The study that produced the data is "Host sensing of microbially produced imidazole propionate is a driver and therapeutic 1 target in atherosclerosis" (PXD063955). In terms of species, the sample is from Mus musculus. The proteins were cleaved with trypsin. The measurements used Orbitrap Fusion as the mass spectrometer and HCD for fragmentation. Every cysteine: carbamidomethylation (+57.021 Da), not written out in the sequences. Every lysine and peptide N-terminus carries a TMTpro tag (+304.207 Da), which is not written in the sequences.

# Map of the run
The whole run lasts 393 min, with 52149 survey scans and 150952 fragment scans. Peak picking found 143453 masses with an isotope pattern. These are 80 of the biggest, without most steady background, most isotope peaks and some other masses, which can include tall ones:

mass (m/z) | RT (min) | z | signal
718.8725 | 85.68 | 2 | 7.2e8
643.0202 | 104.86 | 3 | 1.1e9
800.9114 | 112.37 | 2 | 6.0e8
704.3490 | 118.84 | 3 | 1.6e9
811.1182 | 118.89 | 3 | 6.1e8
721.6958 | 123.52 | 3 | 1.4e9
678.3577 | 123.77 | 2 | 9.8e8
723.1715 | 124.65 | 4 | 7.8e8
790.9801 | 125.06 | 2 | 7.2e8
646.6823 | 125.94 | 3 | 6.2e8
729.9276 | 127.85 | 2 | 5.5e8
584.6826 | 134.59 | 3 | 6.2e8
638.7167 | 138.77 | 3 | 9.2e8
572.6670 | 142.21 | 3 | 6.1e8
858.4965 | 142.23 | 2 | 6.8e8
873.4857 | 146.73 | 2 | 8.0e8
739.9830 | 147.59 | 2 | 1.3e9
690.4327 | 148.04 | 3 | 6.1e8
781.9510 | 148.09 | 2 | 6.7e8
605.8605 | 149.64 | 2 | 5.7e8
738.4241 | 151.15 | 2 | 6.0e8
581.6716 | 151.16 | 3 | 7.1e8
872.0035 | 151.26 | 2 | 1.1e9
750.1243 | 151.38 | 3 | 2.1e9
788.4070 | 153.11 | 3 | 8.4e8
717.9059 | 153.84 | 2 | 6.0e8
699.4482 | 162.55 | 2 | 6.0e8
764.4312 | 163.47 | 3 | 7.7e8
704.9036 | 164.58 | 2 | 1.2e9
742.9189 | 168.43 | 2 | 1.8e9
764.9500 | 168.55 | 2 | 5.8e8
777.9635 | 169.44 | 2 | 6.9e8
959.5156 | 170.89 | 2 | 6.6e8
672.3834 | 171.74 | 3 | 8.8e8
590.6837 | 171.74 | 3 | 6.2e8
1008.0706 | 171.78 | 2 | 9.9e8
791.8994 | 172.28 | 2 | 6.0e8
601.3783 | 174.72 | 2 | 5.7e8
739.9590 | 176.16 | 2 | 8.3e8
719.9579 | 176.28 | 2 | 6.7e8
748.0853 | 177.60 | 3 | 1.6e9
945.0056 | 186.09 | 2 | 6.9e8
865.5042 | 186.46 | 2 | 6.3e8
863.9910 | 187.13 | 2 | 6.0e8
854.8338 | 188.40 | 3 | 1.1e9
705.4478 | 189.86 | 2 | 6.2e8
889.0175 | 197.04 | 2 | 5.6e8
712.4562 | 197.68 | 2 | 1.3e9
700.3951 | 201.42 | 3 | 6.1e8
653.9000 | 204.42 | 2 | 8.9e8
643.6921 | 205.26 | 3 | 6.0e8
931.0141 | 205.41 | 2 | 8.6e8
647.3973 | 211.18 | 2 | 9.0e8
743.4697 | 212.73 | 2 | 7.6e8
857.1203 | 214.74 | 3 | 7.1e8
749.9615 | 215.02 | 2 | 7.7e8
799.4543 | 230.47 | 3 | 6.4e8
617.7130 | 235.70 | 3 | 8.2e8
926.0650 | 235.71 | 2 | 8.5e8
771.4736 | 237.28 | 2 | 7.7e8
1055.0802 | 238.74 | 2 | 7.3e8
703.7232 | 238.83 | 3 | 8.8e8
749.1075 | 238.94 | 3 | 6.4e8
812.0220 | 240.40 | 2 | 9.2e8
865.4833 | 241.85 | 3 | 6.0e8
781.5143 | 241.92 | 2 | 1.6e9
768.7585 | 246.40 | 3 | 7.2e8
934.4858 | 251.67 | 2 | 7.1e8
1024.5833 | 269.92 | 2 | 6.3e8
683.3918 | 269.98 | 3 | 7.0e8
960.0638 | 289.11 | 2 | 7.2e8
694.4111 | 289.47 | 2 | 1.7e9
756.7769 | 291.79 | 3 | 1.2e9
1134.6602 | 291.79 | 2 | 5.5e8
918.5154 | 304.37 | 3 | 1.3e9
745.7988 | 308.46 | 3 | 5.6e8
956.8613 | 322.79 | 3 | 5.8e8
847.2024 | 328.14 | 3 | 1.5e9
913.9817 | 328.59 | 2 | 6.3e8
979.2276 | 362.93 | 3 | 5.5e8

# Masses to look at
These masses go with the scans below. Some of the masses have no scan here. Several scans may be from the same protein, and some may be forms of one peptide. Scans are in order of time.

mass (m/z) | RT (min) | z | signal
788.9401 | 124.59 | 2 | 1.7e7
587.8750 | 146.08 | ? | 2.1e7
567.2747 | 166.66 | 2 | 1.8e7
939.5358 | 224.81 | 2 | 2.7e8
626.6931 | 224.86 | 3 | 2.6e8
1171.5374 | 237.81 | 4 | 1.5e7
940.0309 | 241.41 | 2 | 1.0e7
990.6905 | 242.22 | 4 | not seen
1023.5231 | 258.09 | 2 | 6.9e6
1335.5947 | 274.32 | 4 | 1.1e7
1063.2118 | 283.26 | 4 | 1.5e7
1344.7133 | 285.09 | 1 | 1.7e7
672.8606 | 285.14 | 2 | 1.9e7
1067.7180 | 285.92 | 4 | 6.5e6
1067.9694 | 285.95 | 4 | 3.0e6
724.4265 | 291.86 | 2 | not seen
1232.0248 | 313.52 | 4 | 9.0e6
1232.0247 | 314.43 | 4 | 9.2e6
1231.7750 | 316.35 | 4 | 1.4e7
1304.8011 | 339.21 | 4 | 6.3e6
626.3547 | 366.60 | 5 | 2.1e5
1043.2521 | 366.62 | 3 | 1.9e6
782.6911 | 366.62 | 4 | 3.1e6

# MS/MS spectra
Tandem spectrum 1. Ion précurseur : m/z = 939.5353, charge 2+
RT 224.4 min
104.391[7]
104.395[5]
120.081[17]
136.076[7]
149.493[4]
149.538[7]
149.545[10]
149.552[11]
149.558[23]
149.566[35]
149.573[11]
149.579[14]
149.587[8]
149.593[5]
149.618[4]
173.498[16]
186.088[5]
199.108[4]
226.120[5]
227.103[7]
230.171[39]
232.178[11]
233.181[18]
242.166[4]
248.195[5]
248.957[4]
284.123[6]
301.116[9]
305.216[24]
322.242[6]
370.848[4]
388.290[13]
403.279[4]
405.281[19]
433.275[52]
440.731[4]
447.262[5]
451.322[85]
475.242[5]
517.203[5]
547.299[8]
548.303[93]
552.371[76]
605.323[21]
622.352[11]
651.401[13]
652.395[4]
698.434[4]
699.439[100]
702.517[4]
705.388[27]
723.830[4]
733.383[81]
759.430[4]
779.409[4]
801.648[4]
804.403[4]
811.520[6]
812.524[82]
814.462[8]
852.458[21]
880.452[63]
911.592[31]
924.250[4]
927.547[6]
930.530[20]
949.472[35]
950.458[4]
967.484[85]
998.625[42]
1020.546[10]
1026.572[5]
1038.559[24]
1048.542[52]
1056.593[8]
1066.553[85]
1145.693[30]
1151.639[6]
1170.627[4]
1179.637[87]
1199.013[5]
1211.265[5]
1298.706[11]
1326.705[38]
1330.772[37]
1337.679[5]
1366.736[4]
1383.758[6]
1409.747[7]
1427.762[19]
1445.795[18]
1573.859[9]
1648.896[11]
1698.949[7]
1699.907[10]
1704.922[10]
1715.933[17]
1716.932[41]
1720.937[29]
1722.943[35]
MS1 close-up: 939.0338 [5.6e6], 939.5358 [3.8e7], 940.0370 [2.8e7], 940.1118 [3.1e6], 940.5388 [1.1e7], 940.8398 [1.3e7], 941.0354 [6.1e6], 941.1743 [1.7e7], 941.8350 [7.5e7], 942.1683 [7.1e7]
Top hit: QDGQFSVLFTK
Probability: 0.99
Labelled peaks:
F immonium 120.081
GQ internal 186.088
DGQ internal 301.116
whole tag 305.216
a1 405.281
b1 433.275
FSVL internal 447.262
y1 451.322
b2 548.303
y2 552.371
b3 605.323
y3 699.439
a4 705.388
b4 733.383
y4 812.524
a5 852.458
b5 880.452
y5 911.592
precursor-H2O(2+) 930.530
b6-H2O 949.472
b6-NH3 950.458
b6 967.484
y6 998.625
a7 1038.559
b7-H2O 1048.542
b7 1066.553
y7 1145.693
a8 1151.639
b8 1179.637
a9 1298.706
b9 1326.705
y9 1330.772
b10-H2O 1409.747
b10 1427.762
y10 1445.795

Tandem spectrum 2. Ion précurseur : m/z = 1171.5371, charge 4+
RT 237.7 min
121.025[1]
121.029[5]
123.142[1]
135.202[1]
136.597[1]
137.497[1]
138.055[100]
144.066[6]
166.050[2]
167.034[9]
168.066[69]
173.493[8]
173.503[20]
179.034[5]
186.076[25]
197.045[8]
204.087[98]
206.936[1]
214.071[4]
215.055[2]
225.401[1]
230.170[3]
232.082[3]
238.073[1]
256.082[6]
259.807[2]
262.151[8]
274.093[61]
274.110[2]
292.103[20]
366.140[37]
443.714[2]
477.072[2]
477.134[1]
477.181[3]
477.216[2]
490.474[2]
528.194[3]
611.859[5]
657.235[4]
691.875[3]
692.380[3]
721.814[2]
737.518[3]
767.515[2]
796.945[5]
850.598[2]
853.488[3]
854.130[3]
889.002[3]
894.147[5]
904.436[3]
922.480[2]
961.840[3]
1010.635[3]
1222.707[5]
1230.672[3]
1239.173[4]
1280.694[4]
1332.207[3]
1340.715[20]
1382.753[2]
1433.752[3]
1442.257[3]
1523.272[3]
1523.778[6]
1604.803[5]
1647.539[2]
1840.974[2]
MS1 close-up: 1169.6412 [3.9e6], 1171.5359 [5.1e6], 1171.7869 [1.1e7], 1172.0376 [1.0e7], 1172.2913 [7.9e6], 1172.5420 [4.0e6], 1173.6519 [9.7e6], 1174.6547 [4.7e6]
Top hit: KLCPDCPLLAPLN(+2204.77)DSR with an M+1 precursor
Probability: 0.90
Labelled peaks:
HexNAc fragment oxonium 138.055
HexNAc fragment oxonium 144.066
HexNAc-2H2O oxonium 168.066
HexNAc-H2O oxonium 186.076
HexNAc oxonium 204.087
y2 262.151
NeuAc-H2O oxonium 274.093
NeuAc oxonium 292.103
HexHexNAc oxonium 366.140
Hex2HexNAc oxonium 528.194
b5(2+) 611.859
HexHexNAcNeuAc oxonium 657.235
b6(2+) 691.875
b6(2+) M+1 692.380
b1 737.518
b8(2+) 796.945
b2 850.598
b9(2+) 853.488
b10(2+) 889.002
Y1(3+) 894.147
Y2(3+) 961.840
b3 1010.635
b5 1222.707
Y0(2+) 1239.173
Y1(2+) 1340.715
b6 1382.753
Y2(2+) 1442.257
Y3(2+) 1523.272
Y3(2+) M+1 1523.778

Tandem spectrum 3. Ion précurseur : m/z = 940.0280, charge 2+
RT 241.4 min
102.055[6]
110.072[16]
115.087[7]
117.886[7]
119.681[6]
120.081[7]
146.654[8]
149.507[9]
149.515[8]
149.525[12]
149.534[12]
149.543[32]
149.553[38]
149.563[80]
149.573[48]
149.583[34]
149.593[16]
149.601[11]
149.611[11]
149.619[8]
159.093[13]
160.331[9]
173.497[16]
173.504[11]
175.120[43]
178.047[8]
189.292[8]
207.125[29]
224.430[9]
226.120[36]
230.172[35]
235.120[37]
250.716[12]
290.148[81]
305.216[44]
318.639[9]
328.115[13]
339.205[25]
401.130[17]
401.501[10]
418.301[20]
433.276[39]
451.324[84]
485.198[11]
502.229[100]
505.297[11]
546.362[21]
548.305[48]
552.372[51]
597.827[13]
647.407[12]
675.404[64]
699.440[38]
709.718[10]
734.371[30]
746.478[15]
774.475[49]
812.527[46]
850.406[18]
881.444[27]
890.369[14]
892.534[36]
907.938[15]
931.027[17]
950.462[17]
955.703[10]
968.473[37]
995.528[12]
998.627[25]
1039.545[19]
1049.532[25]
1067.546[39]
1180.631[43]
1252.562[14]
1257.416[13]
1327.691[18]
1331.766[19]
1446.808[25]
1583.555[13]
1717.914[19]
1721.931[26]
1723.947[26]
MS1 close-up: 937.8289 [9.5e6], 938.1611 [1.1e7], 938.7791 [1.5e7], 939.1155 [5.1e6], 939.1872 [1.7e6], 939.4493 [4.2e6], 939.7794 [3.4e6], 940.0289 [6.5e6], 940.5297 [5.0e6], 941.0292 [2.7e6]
Relative to scan 1, the neutral mass is about 0.99 Da heavier. The peaks in common include scan 1's b1, b2, y1, y2, y3, y4 and y6. Shifted by that mass: that scan's b4 to 734.371, b5 to 881.444, b6 to 968.473, b7 to 1067.546, b8 to 1180.631.
Top hit: QDGQ(+0.98)FSVLFTK
Probability: 0.98
Labelled peaks:
F immonium 120.081
whole tag 305.216
b1 433.276
y1 451.324
b2 548.305
y2 552.372
y3 699.440
b4 734.371
y4 812.527
b5 881.444
precursor-H2O(2+) 931.027
b6-H2O 950.462
b6 968.473
y6 998.627
a7 1039.545
b7-H2O 1049.532
b7 1067.546
b8 1180.631
b9 1327.691
y9 1331.766
y10 1446.808

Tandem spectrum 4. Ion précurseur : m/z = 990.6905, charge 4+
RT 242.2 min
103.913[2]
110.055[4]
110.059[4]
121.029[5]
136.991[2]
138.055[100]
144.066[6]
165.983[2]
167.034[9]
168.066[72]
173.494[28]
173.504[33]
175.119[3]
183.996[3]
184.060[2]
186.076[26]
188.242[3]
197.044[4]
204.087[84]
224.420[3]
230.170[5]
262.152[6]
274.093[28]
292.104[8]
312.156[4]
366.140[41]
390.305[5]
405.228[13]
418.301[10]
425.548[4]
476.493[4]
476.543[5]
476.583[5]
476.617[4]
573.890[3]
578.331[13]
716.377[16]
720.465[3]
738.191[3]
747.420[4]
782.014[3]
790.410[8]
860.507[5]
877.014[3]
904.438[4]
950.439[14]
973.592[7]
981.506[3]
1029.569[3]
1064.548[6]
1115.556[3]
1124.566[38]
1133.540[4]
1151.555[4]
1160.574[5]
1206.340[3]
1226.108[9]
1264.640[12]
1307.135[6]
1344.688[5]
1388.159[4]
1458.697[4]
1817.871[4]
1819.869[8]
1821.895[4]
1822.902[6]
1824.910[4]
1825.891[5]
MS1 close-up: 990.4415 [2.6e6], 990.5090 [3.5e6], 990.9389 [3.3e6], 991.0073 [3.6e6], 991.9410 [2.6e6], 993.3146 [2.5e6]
Top hit: LCPDCPLLAPLN(+1913.68)DSR with an M+1 precursor
Probability: 0.90
Labelled peaks:
HexNAc fragment oxonium 138.055
HexNAc fragment oxonium 144.066
HexNAc-2H2O oxonium 168.066
y1 175.119
HexNAc-H2O oxonium 186.076
HexNAc oxonium 204.087
y2 262.152
NeuAc-H2O oxonium 274.093
NeuAc oxonium 292.104
HexHexNAc oxonium 366.140
a1 390.305
b1 418.301
b2 578.331
b4 790.410
b5 950.439
Y1(2+) 1124.566
b7 1160.574
Y2(2+) 1226.108
Y3(2+) 1307.135
b9 1344.688
Y4(2+) 1388.159

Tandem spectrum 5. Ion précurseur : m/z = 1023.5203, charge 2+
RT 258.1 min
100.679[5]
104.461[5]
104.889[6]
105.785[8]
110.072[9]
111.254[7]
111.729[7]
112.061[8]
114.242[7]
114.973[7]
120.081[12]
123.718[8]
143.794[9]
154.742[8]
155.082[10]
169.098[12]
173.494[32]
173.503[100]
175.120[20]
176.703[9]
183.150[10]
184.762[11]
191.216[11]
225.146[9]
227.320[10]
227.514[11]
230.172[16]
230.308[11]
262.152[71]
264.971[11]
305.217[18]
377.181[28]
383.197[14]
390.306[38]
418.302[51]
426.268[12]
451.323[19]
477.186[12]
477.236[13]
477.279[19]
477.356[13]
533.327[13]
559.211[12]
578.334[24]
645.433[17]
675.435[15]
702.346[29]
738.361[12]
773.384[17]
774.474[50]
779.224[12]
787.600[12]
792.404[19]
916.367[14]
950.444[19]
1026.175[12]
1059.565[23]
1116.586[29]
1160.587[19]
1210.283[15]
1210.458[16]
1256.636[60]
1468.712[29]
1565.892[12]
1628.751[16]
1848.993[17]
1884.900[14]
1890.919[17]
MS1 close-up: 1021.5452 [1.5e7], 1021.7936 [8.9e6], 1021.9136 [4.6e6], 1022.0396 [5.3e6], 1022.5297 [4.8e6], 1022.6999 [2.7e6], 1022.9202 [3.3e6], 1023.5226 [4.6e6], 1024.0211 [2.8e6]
Top hit: LCPDCPLLAPLN(+0.98)DSR
Probability: 0.95
Labelled peaks:
y1 175.120
y2 262.152
whole tag 305.217
y3 377.181
a1 390.306
b1 418.302
b2 578.334
y6 702.346
y7 773.384
b5 950.444
b7 1160.587
y11 1256.636
y13 1468.712
y14 1628.751

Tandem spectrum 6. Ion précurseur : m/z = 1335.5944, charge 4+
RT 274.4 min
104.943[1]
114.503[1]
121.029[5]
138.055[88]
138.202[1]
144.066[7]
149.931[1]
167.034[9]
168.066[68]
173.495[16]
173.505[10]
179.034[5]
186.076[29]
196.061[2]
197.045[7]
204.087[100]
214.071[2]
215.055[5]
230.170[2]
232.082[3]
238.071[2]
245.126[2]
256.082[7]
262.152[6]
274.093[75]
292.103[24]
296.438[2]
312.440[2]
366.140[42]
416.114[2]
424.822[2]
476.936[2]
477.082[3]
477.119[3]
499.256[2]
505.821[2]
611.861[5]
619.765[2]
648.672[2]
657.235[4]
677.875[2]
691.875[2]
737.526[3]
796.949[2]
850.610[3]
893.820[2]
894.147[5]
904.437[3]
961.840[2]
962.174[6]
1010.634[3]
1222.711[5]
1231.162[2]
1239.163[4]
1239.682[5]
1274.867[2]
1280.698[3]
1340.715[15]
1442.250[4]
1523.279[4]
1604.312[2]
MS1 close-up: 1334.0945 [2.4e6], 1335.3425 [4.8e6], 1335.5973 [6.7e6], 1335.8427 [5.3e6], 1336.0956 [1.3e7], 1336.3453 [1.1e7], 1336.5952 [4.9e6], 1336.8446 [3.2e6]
Top hit: KLCPDCPLLAPLN(+2861.00)DSR with an M+1 precursor
Probability: 0.90
Labelled peaks:
HexNAc fragment oxonium 138.055
HexNAc fragment oxonium 144.066
HexNAc-2H2O oxonium 168.066
HexNAc-H2O oxonium 186.076
HexNAc oxonium 204.087
y2-NH3 245.126
y2 262.152
NeuAc-H2O oxonium 274.093
NeuAc oxonium 292.103
HexHexNAc oxonium 366.140
b3(2+) 505.821
b5(2+) 611.861
HexHexNAcNeuAc oxonium 657.235
b6(2+) 691.875
b1 737.526
b8(2+) 796.949
b2 850.610
Y1(3+) 894.147
Y2(3+) 961.840
Y2(3+) M+1 962.174
b3 1010.634
b5 1222.711
Y0(2+) 1239.163
Y1(2+) 1340.715
Y2(2+) 1442.250
Y3(2+) 1523.279
Y4(2+) 1604.312

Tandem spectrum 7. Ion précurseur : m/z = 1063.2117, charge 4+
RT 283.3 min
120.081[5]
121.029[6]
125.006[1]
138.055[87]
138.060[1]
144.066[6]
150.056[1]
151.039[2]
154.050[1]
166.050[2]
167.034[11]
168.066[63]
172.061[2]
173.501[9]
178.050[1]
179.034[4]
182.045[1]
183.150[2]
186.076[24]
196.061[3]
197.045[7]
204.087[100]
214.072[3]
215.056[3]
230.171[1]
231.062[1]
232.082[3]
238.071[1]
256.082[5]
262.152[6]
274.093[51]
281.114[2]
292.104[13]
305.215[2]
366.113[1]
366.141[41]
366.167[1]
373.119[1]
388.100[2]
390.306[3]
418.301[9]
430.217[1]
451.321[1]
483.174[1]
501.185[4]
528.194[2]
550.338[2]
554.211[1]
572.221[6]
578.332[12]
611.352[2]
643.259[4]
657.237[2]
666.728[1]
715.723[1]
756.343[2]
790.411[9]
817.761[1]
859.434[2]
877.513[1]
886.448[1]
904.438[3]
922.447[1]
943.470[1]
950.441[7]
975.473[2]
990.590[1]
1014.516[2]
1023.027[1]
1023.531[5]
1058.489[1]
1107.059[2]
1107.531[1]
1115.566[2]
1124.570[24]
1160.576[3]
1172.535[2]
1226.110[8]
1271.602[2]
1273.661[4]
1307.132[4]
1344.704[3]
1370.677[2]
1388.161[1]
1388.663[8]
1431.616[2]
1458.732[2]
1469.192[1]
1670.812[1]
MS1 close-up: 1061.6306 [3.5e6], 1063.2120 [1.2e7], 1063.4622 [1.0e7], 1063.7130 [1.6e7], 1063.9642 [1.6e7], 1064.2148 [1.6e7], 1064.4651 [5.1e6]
Top hit: LCPDCPLLAPLN(+2204.77)DSR
Probability: 0.90
Labelled peaks:
HexNAc fragment oxonium 138.055
HexNAc fragment oxonium 144.066
HexNAc-2H2O oxonium 168.066
HexNAc-H2O oxonium 186.076
HexNAc oxonium 204.087
y2 262.152
NeuAc-H2O oxonium 274.093
NeuAc oxonium 292.104
whole tag 305.215
HexHexNAc oxonium 366.141
CPD internal 373.119
a1 390.306
b1 418.301
Hex2HexNAc oxonium 528.194
a2 550.338
b2 578.332
HexHexNAcNeuAc oxonium 657.237
b4 790.411
a5 922.447
b5 950.441
Y0(2+) 1023.027
Y1(2+) 1124.570
b7 1160.576
Y2(2+) 1226.110
b8 1273.661
Y3(2+) 1307.132
b9 1344.704
y12 1370.677
Y4(2+) 1388.161
Y5(2+) 1469.192

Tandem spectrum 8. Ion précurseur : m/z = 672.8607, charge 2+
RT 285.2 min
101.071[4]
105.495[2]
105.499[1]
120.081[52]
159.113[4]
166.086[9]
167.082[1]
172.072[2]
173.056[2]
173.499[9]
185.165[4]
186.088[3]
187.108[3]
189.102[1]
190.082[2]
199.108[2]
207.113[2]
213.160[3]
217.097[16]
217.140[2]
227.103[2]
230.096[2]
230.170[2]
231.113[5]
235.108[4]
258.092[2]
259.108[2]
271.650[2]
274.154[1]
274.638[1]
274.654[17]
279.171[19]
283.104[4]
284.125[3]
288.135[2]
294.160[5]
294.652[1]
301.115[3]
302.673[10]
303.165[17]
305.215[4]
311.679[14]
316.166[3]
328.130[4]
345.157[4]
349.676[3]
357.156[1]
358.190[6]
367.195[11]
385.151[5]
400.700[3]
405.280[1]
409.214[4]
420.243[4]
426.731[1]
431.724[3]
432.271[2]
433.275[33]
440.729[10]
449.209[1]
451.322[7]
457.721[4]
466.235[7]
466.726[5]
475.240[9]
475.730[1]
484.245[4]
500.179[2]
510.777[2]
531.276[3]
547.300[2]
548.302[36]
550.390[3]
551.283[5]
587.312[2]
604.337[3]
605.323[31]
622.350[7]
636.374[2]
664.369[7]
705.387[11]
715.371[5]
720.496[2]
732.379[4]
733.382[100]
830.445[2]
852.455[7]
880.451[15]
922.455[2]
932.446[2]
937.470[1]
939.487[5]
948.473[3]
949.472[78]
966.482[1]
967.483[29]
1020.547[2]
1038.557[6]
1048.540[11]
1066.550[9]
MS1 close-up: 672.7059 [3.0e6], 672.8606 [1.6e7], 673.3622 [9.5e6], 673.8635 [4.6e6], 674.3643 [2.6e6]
Relative to scan 1, this peptide measures about 533.35 Da lighter. Shared peaks include that scan's b1, b2, b3, b4, b5, b6 and b7. Moved by the same mass: scan 1's y3 to 166.086 (y1 here), y4 to 279.171 (y2 here).
Top hit: QDGQFSVLF
Probability: 0.99
Labelled peaks:
Q immonium 101.071
F immonium 120.081
SV-CO internal 159.113
y1 166.086
DG internal 173.056
VL-CO internal 185.165
GQ internal 186.088
SV internal 187.108
FS-CO internal 207.113
VL internal 213.160
FS-H2O internal 217.097
FS internal 235.108
y2 279.171
DGQ internal 301.115
whole tag 305.215
a1 405.280
b1 433.275
b2-NH3 531.276
b2 548.302
b3-H2O 587.312
b3 605.323
a4 705.387
b4-H2O 715.371
b4 733.382
a5 852.455
b5 880.451
a6 939.487
b6-H2O 949.472
b6 967.483
a7 1038.557
b7-H2O 1048.540
b7 1066.550

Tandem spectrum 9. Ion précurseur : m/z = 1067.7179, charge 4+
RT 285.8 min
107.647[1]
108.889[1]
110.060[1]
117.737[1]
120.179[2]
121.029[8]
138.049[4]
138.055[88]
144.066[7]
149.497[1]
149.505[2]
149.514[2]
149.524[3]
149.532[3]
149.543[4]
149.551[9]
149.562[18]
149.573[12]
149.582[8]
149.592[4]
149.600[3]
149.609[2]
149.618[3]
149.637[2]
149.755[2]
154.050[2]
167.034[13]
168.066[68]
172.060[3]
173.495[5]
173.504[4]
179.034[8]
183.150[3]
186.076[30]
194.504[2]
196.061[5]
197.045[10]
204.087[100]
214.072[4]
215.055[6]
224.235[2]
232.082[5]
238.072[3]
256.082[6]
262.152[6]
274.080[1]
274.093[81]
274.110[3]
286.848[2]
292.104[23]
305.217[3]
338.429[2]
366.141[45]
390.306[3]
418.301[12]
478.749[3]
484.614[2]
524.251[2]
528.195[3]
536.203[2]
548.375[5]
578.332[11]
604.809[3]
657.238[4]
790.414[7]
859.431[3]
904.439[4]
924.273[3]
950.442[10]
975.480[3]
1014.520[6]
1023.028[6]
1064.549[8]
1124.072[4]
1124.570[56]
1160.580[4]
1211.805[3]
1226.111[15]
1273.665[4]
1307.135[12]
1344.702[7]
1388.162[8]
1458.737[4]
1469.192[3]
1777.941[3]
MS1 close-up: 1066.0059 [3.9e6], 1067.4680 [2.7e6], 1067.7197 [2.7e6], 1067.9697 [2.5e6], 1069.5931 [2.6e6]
Top hit: LCPDCPLLAPLNDSR carrying about 2223 Da of N-glycan of unsettled composition
Probability: 0.90
Labelled peaks:
HexNAc fragment oxonium 138.055
HexNAc fragment oxonium 144.066
HexNAc-2H2O oxonium 168.066
HexNAc-H2O oxonium 186.076
HexNAc oxonium 204.087
y2 262.152
whole tag 305.217
HexHexNAc oxonium 366.141
a1 390.306
b1 418.301
Hex2HexNAc oxonium 528.195
b2 578.332
b4 790.414
b5 950.442
Y0(2+) 1023.028
Y1(2+) 1124.570
b7 1160.580
Y2(2+) 1226.111
b8 1273.665
Y3(2+) 1307.135
b9 1344.702
Y4(2+) 1388.162
Y5(2+) 1469.192

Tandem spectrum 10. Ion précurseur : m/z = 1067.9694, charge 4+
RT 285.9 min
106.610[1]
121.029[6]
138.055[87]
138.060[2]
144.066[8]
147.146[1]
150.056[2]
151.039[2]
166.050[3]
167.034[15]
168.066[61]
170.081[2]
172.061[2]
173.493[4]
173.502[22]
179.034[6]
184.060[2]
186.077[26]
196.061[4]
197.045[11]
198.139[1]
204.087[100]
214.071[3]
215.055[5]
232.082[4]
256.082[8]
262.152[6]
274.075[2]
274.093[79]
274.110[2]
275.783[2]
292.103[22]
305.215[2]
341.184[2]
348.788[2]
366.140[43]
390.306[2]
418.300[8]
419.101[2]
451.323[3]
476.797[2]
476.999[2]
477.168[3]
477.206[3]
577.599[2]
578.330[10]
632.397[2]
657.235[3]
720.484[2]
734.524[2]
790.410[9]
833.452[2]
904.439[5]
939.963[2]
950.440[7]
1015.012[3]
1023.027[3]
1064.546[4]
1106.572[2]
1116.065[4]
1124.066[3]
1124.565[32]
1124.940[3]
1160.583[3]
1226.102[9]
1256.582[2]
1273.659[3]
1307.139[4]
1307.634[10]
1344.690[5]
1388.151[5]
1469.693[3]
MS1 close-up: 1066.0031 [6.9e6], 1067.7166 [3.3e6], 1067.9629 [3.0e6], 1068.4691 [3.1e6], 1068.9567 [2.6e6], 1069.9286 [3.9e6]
Top hit: LCPDCPLLAPLNDSR carrying about 2223 Da of N-glycan of unsettled composition, taking the precursor as the M+1 isotope peak
Probability: 0.90
Labelled peaks:
HexNAc fragment oxonium 138.055
HexNAc fragment oxonium 144.066
HexNAc-2H2O oxonium 168.066
HexNAc-H2O oxonium 186.077
HexNAc oxonium 204.087
y2 262.152
whole tag 305.215
HexHexNAc oxonium 366.140
a1 390.306
b1 418.300
b2 578.330
b4 790.410
b5 950.440
Y0(2+) 1023.027
Y1(2+) 1124.565
b7 1160.583
Y2(2+) 1226.102
b8 1273.659
Y3(2+) 1307.139
Y3(2+) M+1 1307.634
b9 1344.690
Y4(2+) 1388.151

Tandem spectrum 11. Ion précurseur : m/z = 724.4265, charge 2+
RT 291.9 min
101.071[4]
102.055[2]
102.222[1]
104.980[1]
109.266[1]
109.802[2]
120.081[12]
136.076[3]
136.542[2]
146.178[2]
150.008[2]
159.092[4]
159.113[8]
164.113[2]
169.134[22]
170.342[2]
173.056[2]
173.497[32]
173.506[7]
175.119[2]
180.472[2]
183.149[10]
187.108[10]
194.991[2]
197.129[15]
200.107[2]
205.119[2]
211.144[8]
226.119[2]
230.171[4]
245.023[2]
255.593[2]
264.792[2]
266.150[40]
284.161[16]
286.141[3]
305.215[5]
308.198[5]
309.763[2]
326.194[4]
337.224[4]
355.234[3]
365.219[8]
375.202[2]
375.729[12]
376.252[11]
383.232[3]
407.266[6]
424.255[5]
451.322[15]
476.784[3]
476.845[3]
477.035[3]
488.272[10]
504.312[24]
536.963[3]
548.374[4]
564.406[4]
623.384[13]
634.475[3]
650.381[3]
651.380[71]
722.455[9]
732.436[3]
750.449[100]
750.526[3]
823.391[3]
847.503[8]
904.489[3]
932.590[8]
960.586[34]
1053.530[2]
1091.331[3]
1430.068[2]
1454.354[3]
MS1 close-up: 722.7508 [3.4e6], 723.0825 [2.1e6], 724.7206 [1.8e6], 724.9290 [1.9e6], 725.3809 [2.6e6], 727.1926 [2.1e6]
Top hit: AQFVPLPVSVS
Probability: 0.99
Labelled peaks:
Q immonium 101.071
F immonium 120.081
VP-CO internal 169.134
PL-CO internal 183.149
y2-H2O 187.108
VP internal 197.129
y2 205.119
PL internal 211.144
PVS-H2O internal 266.150
PVS internal 284.161
whole tag 305.215
PLP internal 308.198
QFV internal 375.202
b1 376.252
PVSV internal 383.232
VPLP internal 407.266
y5 488.272
b2 504.312
a3 623.384
b3 651.380
a4 722.455
b4-H2O 732.436
b4 750.449
b5 847.503
a6 932.590
b6 960.586

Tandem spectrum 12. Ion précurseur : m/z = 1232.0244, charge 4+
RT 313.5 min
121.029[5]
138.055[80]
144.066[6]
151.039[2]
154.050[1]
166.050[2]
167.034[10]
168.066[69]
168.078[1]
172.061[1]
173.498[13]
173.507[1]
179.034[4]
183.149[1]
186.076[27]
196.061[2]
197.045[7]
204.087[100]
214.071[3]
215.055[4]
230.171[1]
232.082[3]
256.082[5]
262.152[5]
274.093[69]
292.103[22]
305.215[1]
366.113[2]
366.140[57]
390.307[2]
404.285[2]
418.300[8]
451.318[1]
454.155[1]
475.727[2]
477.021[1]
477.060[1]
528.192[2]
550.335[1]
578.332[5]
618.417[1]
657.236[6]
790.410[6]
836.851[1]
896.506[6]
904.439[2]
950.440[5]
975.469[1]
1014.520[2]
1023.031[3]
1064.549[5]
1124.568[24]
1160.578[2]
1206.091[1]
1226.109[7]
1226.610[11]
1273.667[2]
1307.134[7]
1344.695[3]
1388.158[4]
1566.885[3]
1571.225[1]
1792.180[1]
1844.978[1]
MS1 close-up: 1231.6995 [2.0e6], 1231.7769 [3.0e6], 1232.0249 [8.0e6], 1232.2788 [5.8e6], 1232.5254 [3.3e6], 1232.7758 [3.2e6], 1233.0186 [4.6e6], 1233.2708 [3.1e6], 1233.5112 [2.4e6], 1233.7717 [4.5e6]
Top hit: LCPDCPLLAPLNDSR plus an N-glycan near 2880 Da; its composition is open
Probability: 0.90
Labelled peaks:
HexNAc fragment oxonium 138.055
HexNAc fragment oxonium 144.066
HexNAc-2H2O oxonium 168.066
HexNAc-H2O oxonium 186.076
HexNAc oxonium 204.087
y2 262.152
whole tag 305.215
HexHexNAc oxonium 366.140
a1 390.307
b1 418.300
Hex2HexNAc oxonium 528.192
a2 550.335
b2 578.332
b4 790.410
b5 950.440
Y0(2+) 1023.031
Y1(2+) 1124.568
b7 1160.578
Y2(2+) 1226.109
Y2(2+) M+1 1226.610
b8 1273.667
Y3(2+) 1307.134
b9 1344.695
Y4(2+) 1388.158

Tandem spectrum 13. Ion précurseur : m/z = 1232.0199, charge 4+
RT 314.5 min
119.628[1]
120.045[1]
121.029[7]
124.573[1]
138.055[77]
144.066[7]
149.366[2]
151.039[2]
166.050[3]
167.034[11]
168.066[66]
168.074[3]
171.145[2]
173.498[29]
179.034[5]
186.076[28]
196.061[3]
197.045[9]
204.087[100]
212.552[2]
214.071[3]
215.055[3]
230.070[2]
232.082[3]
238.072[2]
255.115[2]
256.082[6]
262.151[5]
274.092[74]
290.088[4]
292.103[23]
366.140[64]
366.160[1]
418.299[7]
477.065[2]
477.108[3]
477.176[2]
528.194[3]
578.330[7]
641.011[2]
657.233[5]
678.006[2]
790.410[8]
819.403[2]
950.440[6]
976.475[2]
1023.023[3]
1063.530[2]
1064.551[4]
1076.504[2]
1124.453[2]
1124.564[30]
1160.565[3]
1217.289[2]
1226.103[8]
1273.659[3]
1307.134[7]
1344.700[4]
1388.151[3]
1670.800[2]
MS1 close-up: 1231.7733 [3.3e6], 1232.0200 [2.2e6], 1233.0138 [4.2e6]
Top hit: LCPDCPLLAPLNDSR carrying about 2880 Da of N-glycan of unsettled composition
Probability: 0.90
Labelled peaks:
HexNAc fragment oxonium 138.055
HexNAc fragment oxonium 144.066
HexNAc-2H2O oxonium 168.066
HexNAc-H2O oxonium 186.076
HexNAc oxonium 204.087
y2 262.151
HexHexNAc oxonium 366.140
b1 418.299
Hex2HexNAc oxonium 528.194
b2 578.330
b4 790.410
b5 950.440
Y0(2+) 1023.023
Y1(2+) 1124.564
Y2(2+) 1226.103
b8 1273.659
Y3(2+) 1307.134
b9 1344.700
Y4(2+) 1388.151

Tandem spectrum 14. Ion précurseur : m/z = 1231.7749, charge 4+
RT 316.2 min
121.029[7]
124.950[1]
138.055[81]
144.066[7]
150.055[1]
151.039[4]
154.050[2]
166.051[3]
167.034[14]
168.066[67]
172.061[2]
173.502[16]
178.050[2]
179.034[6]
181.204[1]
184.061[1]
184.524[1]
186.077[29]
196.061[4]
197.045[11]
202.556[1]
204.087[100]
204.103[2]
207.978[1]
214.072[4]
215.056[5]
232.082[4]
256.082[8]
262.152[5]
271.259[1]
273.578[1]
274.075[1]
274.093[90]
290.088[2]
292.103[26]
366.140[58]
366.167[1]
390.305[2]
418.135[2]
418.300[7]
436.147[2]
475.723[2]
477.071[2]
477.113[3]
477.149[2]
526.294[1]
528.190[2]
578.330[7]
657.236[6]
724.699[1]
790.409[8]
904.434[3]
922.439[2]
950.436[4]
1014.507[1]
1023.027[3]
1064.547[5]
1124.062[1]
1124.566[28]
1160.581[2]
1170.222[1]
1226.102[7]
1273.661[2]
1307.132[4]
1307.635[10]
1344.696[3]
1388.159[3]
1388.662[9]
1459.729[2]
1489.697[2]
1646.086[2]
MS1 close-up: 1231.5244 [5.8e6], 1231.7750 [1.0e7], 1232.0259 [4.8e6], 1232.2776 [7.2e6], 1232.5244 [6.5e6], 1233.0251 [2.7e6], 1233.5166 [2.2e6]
Top hit: LCPDCPLLAPLNDSR plus an N-glycan near 2879 Da; its composition is open
Probability: 0.90
Labelled peaks:
HexNAc fragment oxonium 138.055
HexNAc fragment oxonium 144.066
HexNAc-2H2O oxonium 168.066
HexNAc-H2O oxonium 186.077
HexNAc oxonium 204.087
y2 262.152
NeuAc-H2O oxonium 274.093
NeuAc oxonium 292.103
HexHexNAc oxonium 366.140
a1 390.305
b1 418.300
Hex2HexNAc oxonium 528.190
b2 578.330
HexHexNAcNeuAc oxonium 657.236
b4 790.409
b5 950.436
Y0(2+) 1023.027
Y1(2+) 1124.566
b7 1160.581
Y2(2+) 1226.102
b8 1273.661
Y3(2+) 1307.132
Y3(2+) M+1 1307.635
b9 1344.696
Y4(2+) 1388.159

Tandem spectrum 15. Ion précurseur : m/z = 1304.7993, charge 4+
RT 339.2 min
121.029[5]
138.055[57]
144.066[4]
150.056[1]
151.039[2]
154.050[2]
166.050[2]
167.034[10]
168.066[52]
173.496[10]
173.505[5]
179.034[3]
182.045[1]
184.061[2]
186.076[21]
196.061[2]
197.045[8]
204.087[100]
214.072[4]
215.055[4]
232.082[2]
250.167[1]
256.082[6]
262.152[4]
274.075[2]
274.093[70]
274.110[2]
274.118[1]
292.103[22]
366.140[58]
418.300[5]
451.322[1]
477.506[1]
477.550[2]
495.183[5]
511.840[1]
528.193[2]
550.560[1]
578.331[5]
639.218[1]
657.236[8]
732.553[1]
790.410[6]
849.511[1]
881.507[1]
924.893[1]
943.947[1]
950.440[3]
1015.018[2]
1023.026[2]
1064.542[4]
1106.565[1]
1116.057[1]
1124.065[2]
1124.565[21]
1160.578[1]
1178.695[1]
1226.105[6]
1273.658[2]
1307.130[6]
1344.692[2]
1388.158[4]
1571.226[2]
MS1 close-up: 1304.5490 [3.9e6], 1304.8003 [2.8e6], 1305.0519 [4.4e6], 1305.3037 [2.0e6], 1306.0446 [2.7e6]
Top hit: LCPDCPLLAPLNDSR with an N-glycan of about 3171 Da, composition not settled
Probability: 0.90
Labelled peaks:
HexNAc fragment oxonium 138.055
HexNAc fragment oxonium 144.066
HexNAc-2H2O oxonium 168.066
HexNAc-H2O oxonium 186.076
HexNAc oxonium 204.087
y2 262.152
NeuAc-H2O oxonium 274.093
NeuAc oxonium 292.103
HexHexNAc oxonium 366.140
b1 418.300
Hex2HexNAc oxonium 528.193
b2 578.331
HexHexNAcNeuAc oxonium 657.236
b4 790.410
b5 950.440
Y0(2+) 1023.026
Y1(2+) 1124.565
b7 1160.578
Y2(2+) 1226.105
b8 1273.658
Y3(2+) 1307.130
b9 1344.692
Y4(2+) 1388.158

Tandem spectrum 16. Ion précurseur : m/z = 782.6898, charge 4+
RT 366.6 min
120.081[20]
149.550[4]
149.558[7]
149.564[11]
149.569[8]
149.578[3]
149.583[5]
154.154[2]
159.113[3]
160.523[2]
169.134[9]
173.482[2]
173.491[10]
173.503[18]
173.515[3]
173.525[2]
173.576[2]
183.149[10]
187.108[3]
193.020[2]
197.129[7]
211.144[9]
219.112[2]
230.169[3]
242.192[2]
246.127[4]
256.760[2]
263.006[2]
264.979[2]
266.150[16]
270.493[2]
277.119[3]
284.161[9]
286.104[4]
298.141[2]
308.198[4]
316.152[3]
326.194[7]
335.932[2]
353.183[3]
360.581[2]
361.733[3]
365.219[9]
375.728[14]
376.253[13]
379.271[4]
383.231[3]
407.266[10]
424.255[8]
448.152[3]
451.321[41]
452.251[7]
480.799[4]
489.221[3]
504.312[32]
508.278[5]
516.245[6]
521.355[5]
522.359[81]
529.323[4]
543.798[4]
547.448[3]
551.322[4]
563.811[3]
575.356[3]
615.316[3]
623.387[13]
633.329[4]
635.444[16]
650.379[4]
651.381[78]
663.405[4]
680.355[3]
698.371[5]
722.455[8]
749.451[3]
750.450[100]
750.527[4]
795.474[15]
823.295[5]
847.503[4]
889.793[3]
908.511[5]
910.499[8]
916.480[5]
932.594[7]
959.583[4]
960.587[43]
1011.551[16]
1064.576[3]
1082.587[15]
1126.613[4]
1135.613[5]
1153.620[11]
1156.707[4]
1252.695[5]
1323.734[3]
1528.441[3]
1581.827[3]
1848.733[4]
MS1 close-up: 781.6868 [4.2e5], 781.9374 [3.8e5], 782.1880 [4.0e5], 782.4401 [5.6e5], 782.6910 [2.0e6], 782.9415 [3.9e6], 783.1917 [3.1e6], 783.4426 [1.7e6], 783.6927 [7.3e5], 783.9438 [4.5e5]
Compared with scan 11, this peptide measures about 1679.89 Da heavier. The peaks in common include scan 11's b1, b2, b3, b4, b5 and b6.
Top hit: AQFVPLPVSVSVEFAVAATDCIAK
Probability: 0.99
Labelled peaks:
F immonium 120.081
VS-CO internal 159.113
VP-CO internal 169.134
PL-CO internal 183.149
VS internal 187.108
VP internal 197.129
PL internal 211.144
FA internal 219.112
PVS-H2O internal 266.150
EF internal 277.119
PVS internal 284.161
SVE-H2O internal 298.141
PLP internal 308.198
SVE internal 316.152
b1 376.253
PVSV internal 383.231
VPLP internal 407.266
ATDC internal 448.152
y1 451.321
b2 504.312
y2 522.359
a3 623.387
y3 635.444
b3 651.381
a4 722.455
b4 750.450
y4 795.474
b5 847.503
y5 910.499
a6 932.594
b6 960.587
y6 1011.551
y7-H2O 1064.576
y7 1082.587
y8-H2O 1135.613
y8 1153.620
b8 1156.707
y9 1252.695
y10 1323.734
y12-H2O 1581.827

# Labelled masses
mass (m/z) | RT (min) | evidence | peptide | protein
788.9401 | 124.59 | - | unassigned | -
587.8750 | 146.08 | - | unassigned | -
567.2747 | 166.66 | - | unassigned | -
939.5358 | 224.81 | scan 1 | QDGQFSVLFTK | AHSG of Bos taurus, a contaminant
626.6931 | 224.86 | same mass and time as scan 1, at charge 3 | QDGQFSVLFTK | AHSG of Bos taurus, a contaminant
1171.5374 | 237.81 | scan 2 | KLCPDCPLLAPLN(+2204.77)DSR with an M+1 precursor | AHSG of Bos taurus, a contaminant
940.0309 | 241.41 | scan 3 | QDGQ(+0.98)FSVLFTK | AHSG of Bos taurus, a contaminant
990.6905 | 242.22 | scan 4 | LCPDCPLLAPLN(+1913.68)DSR with an M+1 precursor | AHSG of Bos taurus, a contaminant
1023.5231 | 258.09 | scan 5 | LCPDCPLLAPLN(+0.98)DSR | AHSG of Bos taurus, a contaminant
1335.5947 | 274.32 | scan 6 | KLCPDCPLLAPLN(+2861.00)DSR with an M+1 precursor | AHSG of Bos taurus, a contaminant
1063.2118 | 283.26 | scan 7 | LCPDCPLLAPLN(+2204.77)DSR | AHSG of Bos taurus, a contaminant
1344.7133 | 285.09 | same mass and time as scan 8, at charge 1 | QDGQFSVLF | AHSG of Bos taurus, a contaminant
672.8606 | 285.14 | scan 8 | QDGQFSVLF | AHSG of Bos taurus, a contaminant
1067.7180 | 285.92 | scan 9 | LCPDCPLLAPLNDSR carrying about 2223 Da of N-glycan of unsettled composition | AHSG of Bos taurus, a contaminant
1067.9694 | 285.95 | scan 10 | LCPDCPLLAPLNDSR carrying about 2223 Da of N-glycan of unsettled composition, taking the precursor as the M+1 isotope peak | AHSG of Bos taurus, a contaminant
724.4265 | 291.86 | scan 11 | AQFVPLPVSVS | AHSG of Bos taurus, a contaminant
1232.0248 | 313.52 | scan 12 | LCPDCPLLAPLNDSR carrying about 2880 Da of N-glycan of unsettled composition | AHSG of Bos taurus, a contaminant
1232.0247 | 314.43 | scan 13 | LCPDCPLLAPLNDSR carrying about 2880 Da of N-glycan of unsettled composition | AHSG of Bos taurus, a contaminant
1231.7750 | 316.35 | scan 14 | LCPDCPLLAPLNDSR carrying about 2879 Da of N-glycan of unsettled composition | AHSG of Bos taurus, a contaminant
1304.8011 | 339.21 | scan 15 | LCPDCPLLAPLNDSR with an N-glycan of about 3171 Da, composition not settled | AHSG of Bos taurus, a contaminant
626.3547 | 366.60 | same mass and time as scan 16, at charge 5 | AQFVPLPVSVSVEFAVAATDCIAK | AHSG of Bos taurus, a contaminant
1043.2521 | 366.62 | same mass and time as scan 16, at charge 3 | AQFVPLPVSVSVEFAVAATDCIAK | AHSG of Bos taurus, a contaminant
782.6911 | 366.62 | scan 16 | AQFVPLPVSVSVEFAVAATDCIAK | AHSG of Bos taurus, a contaminant

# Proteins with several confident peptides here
- Scans 1, 2, 3, 4, 5, 6, 7, 8, 9, 10, 11, 12, 13, 14, 15 and 16: 6 peptides of Alpha-2-HS-glycoprotein (AHSG, P12763, Bos taurus), a common contaminant. These scans cover residues 121-131, 144-159 and 188-211 of its 359 residues.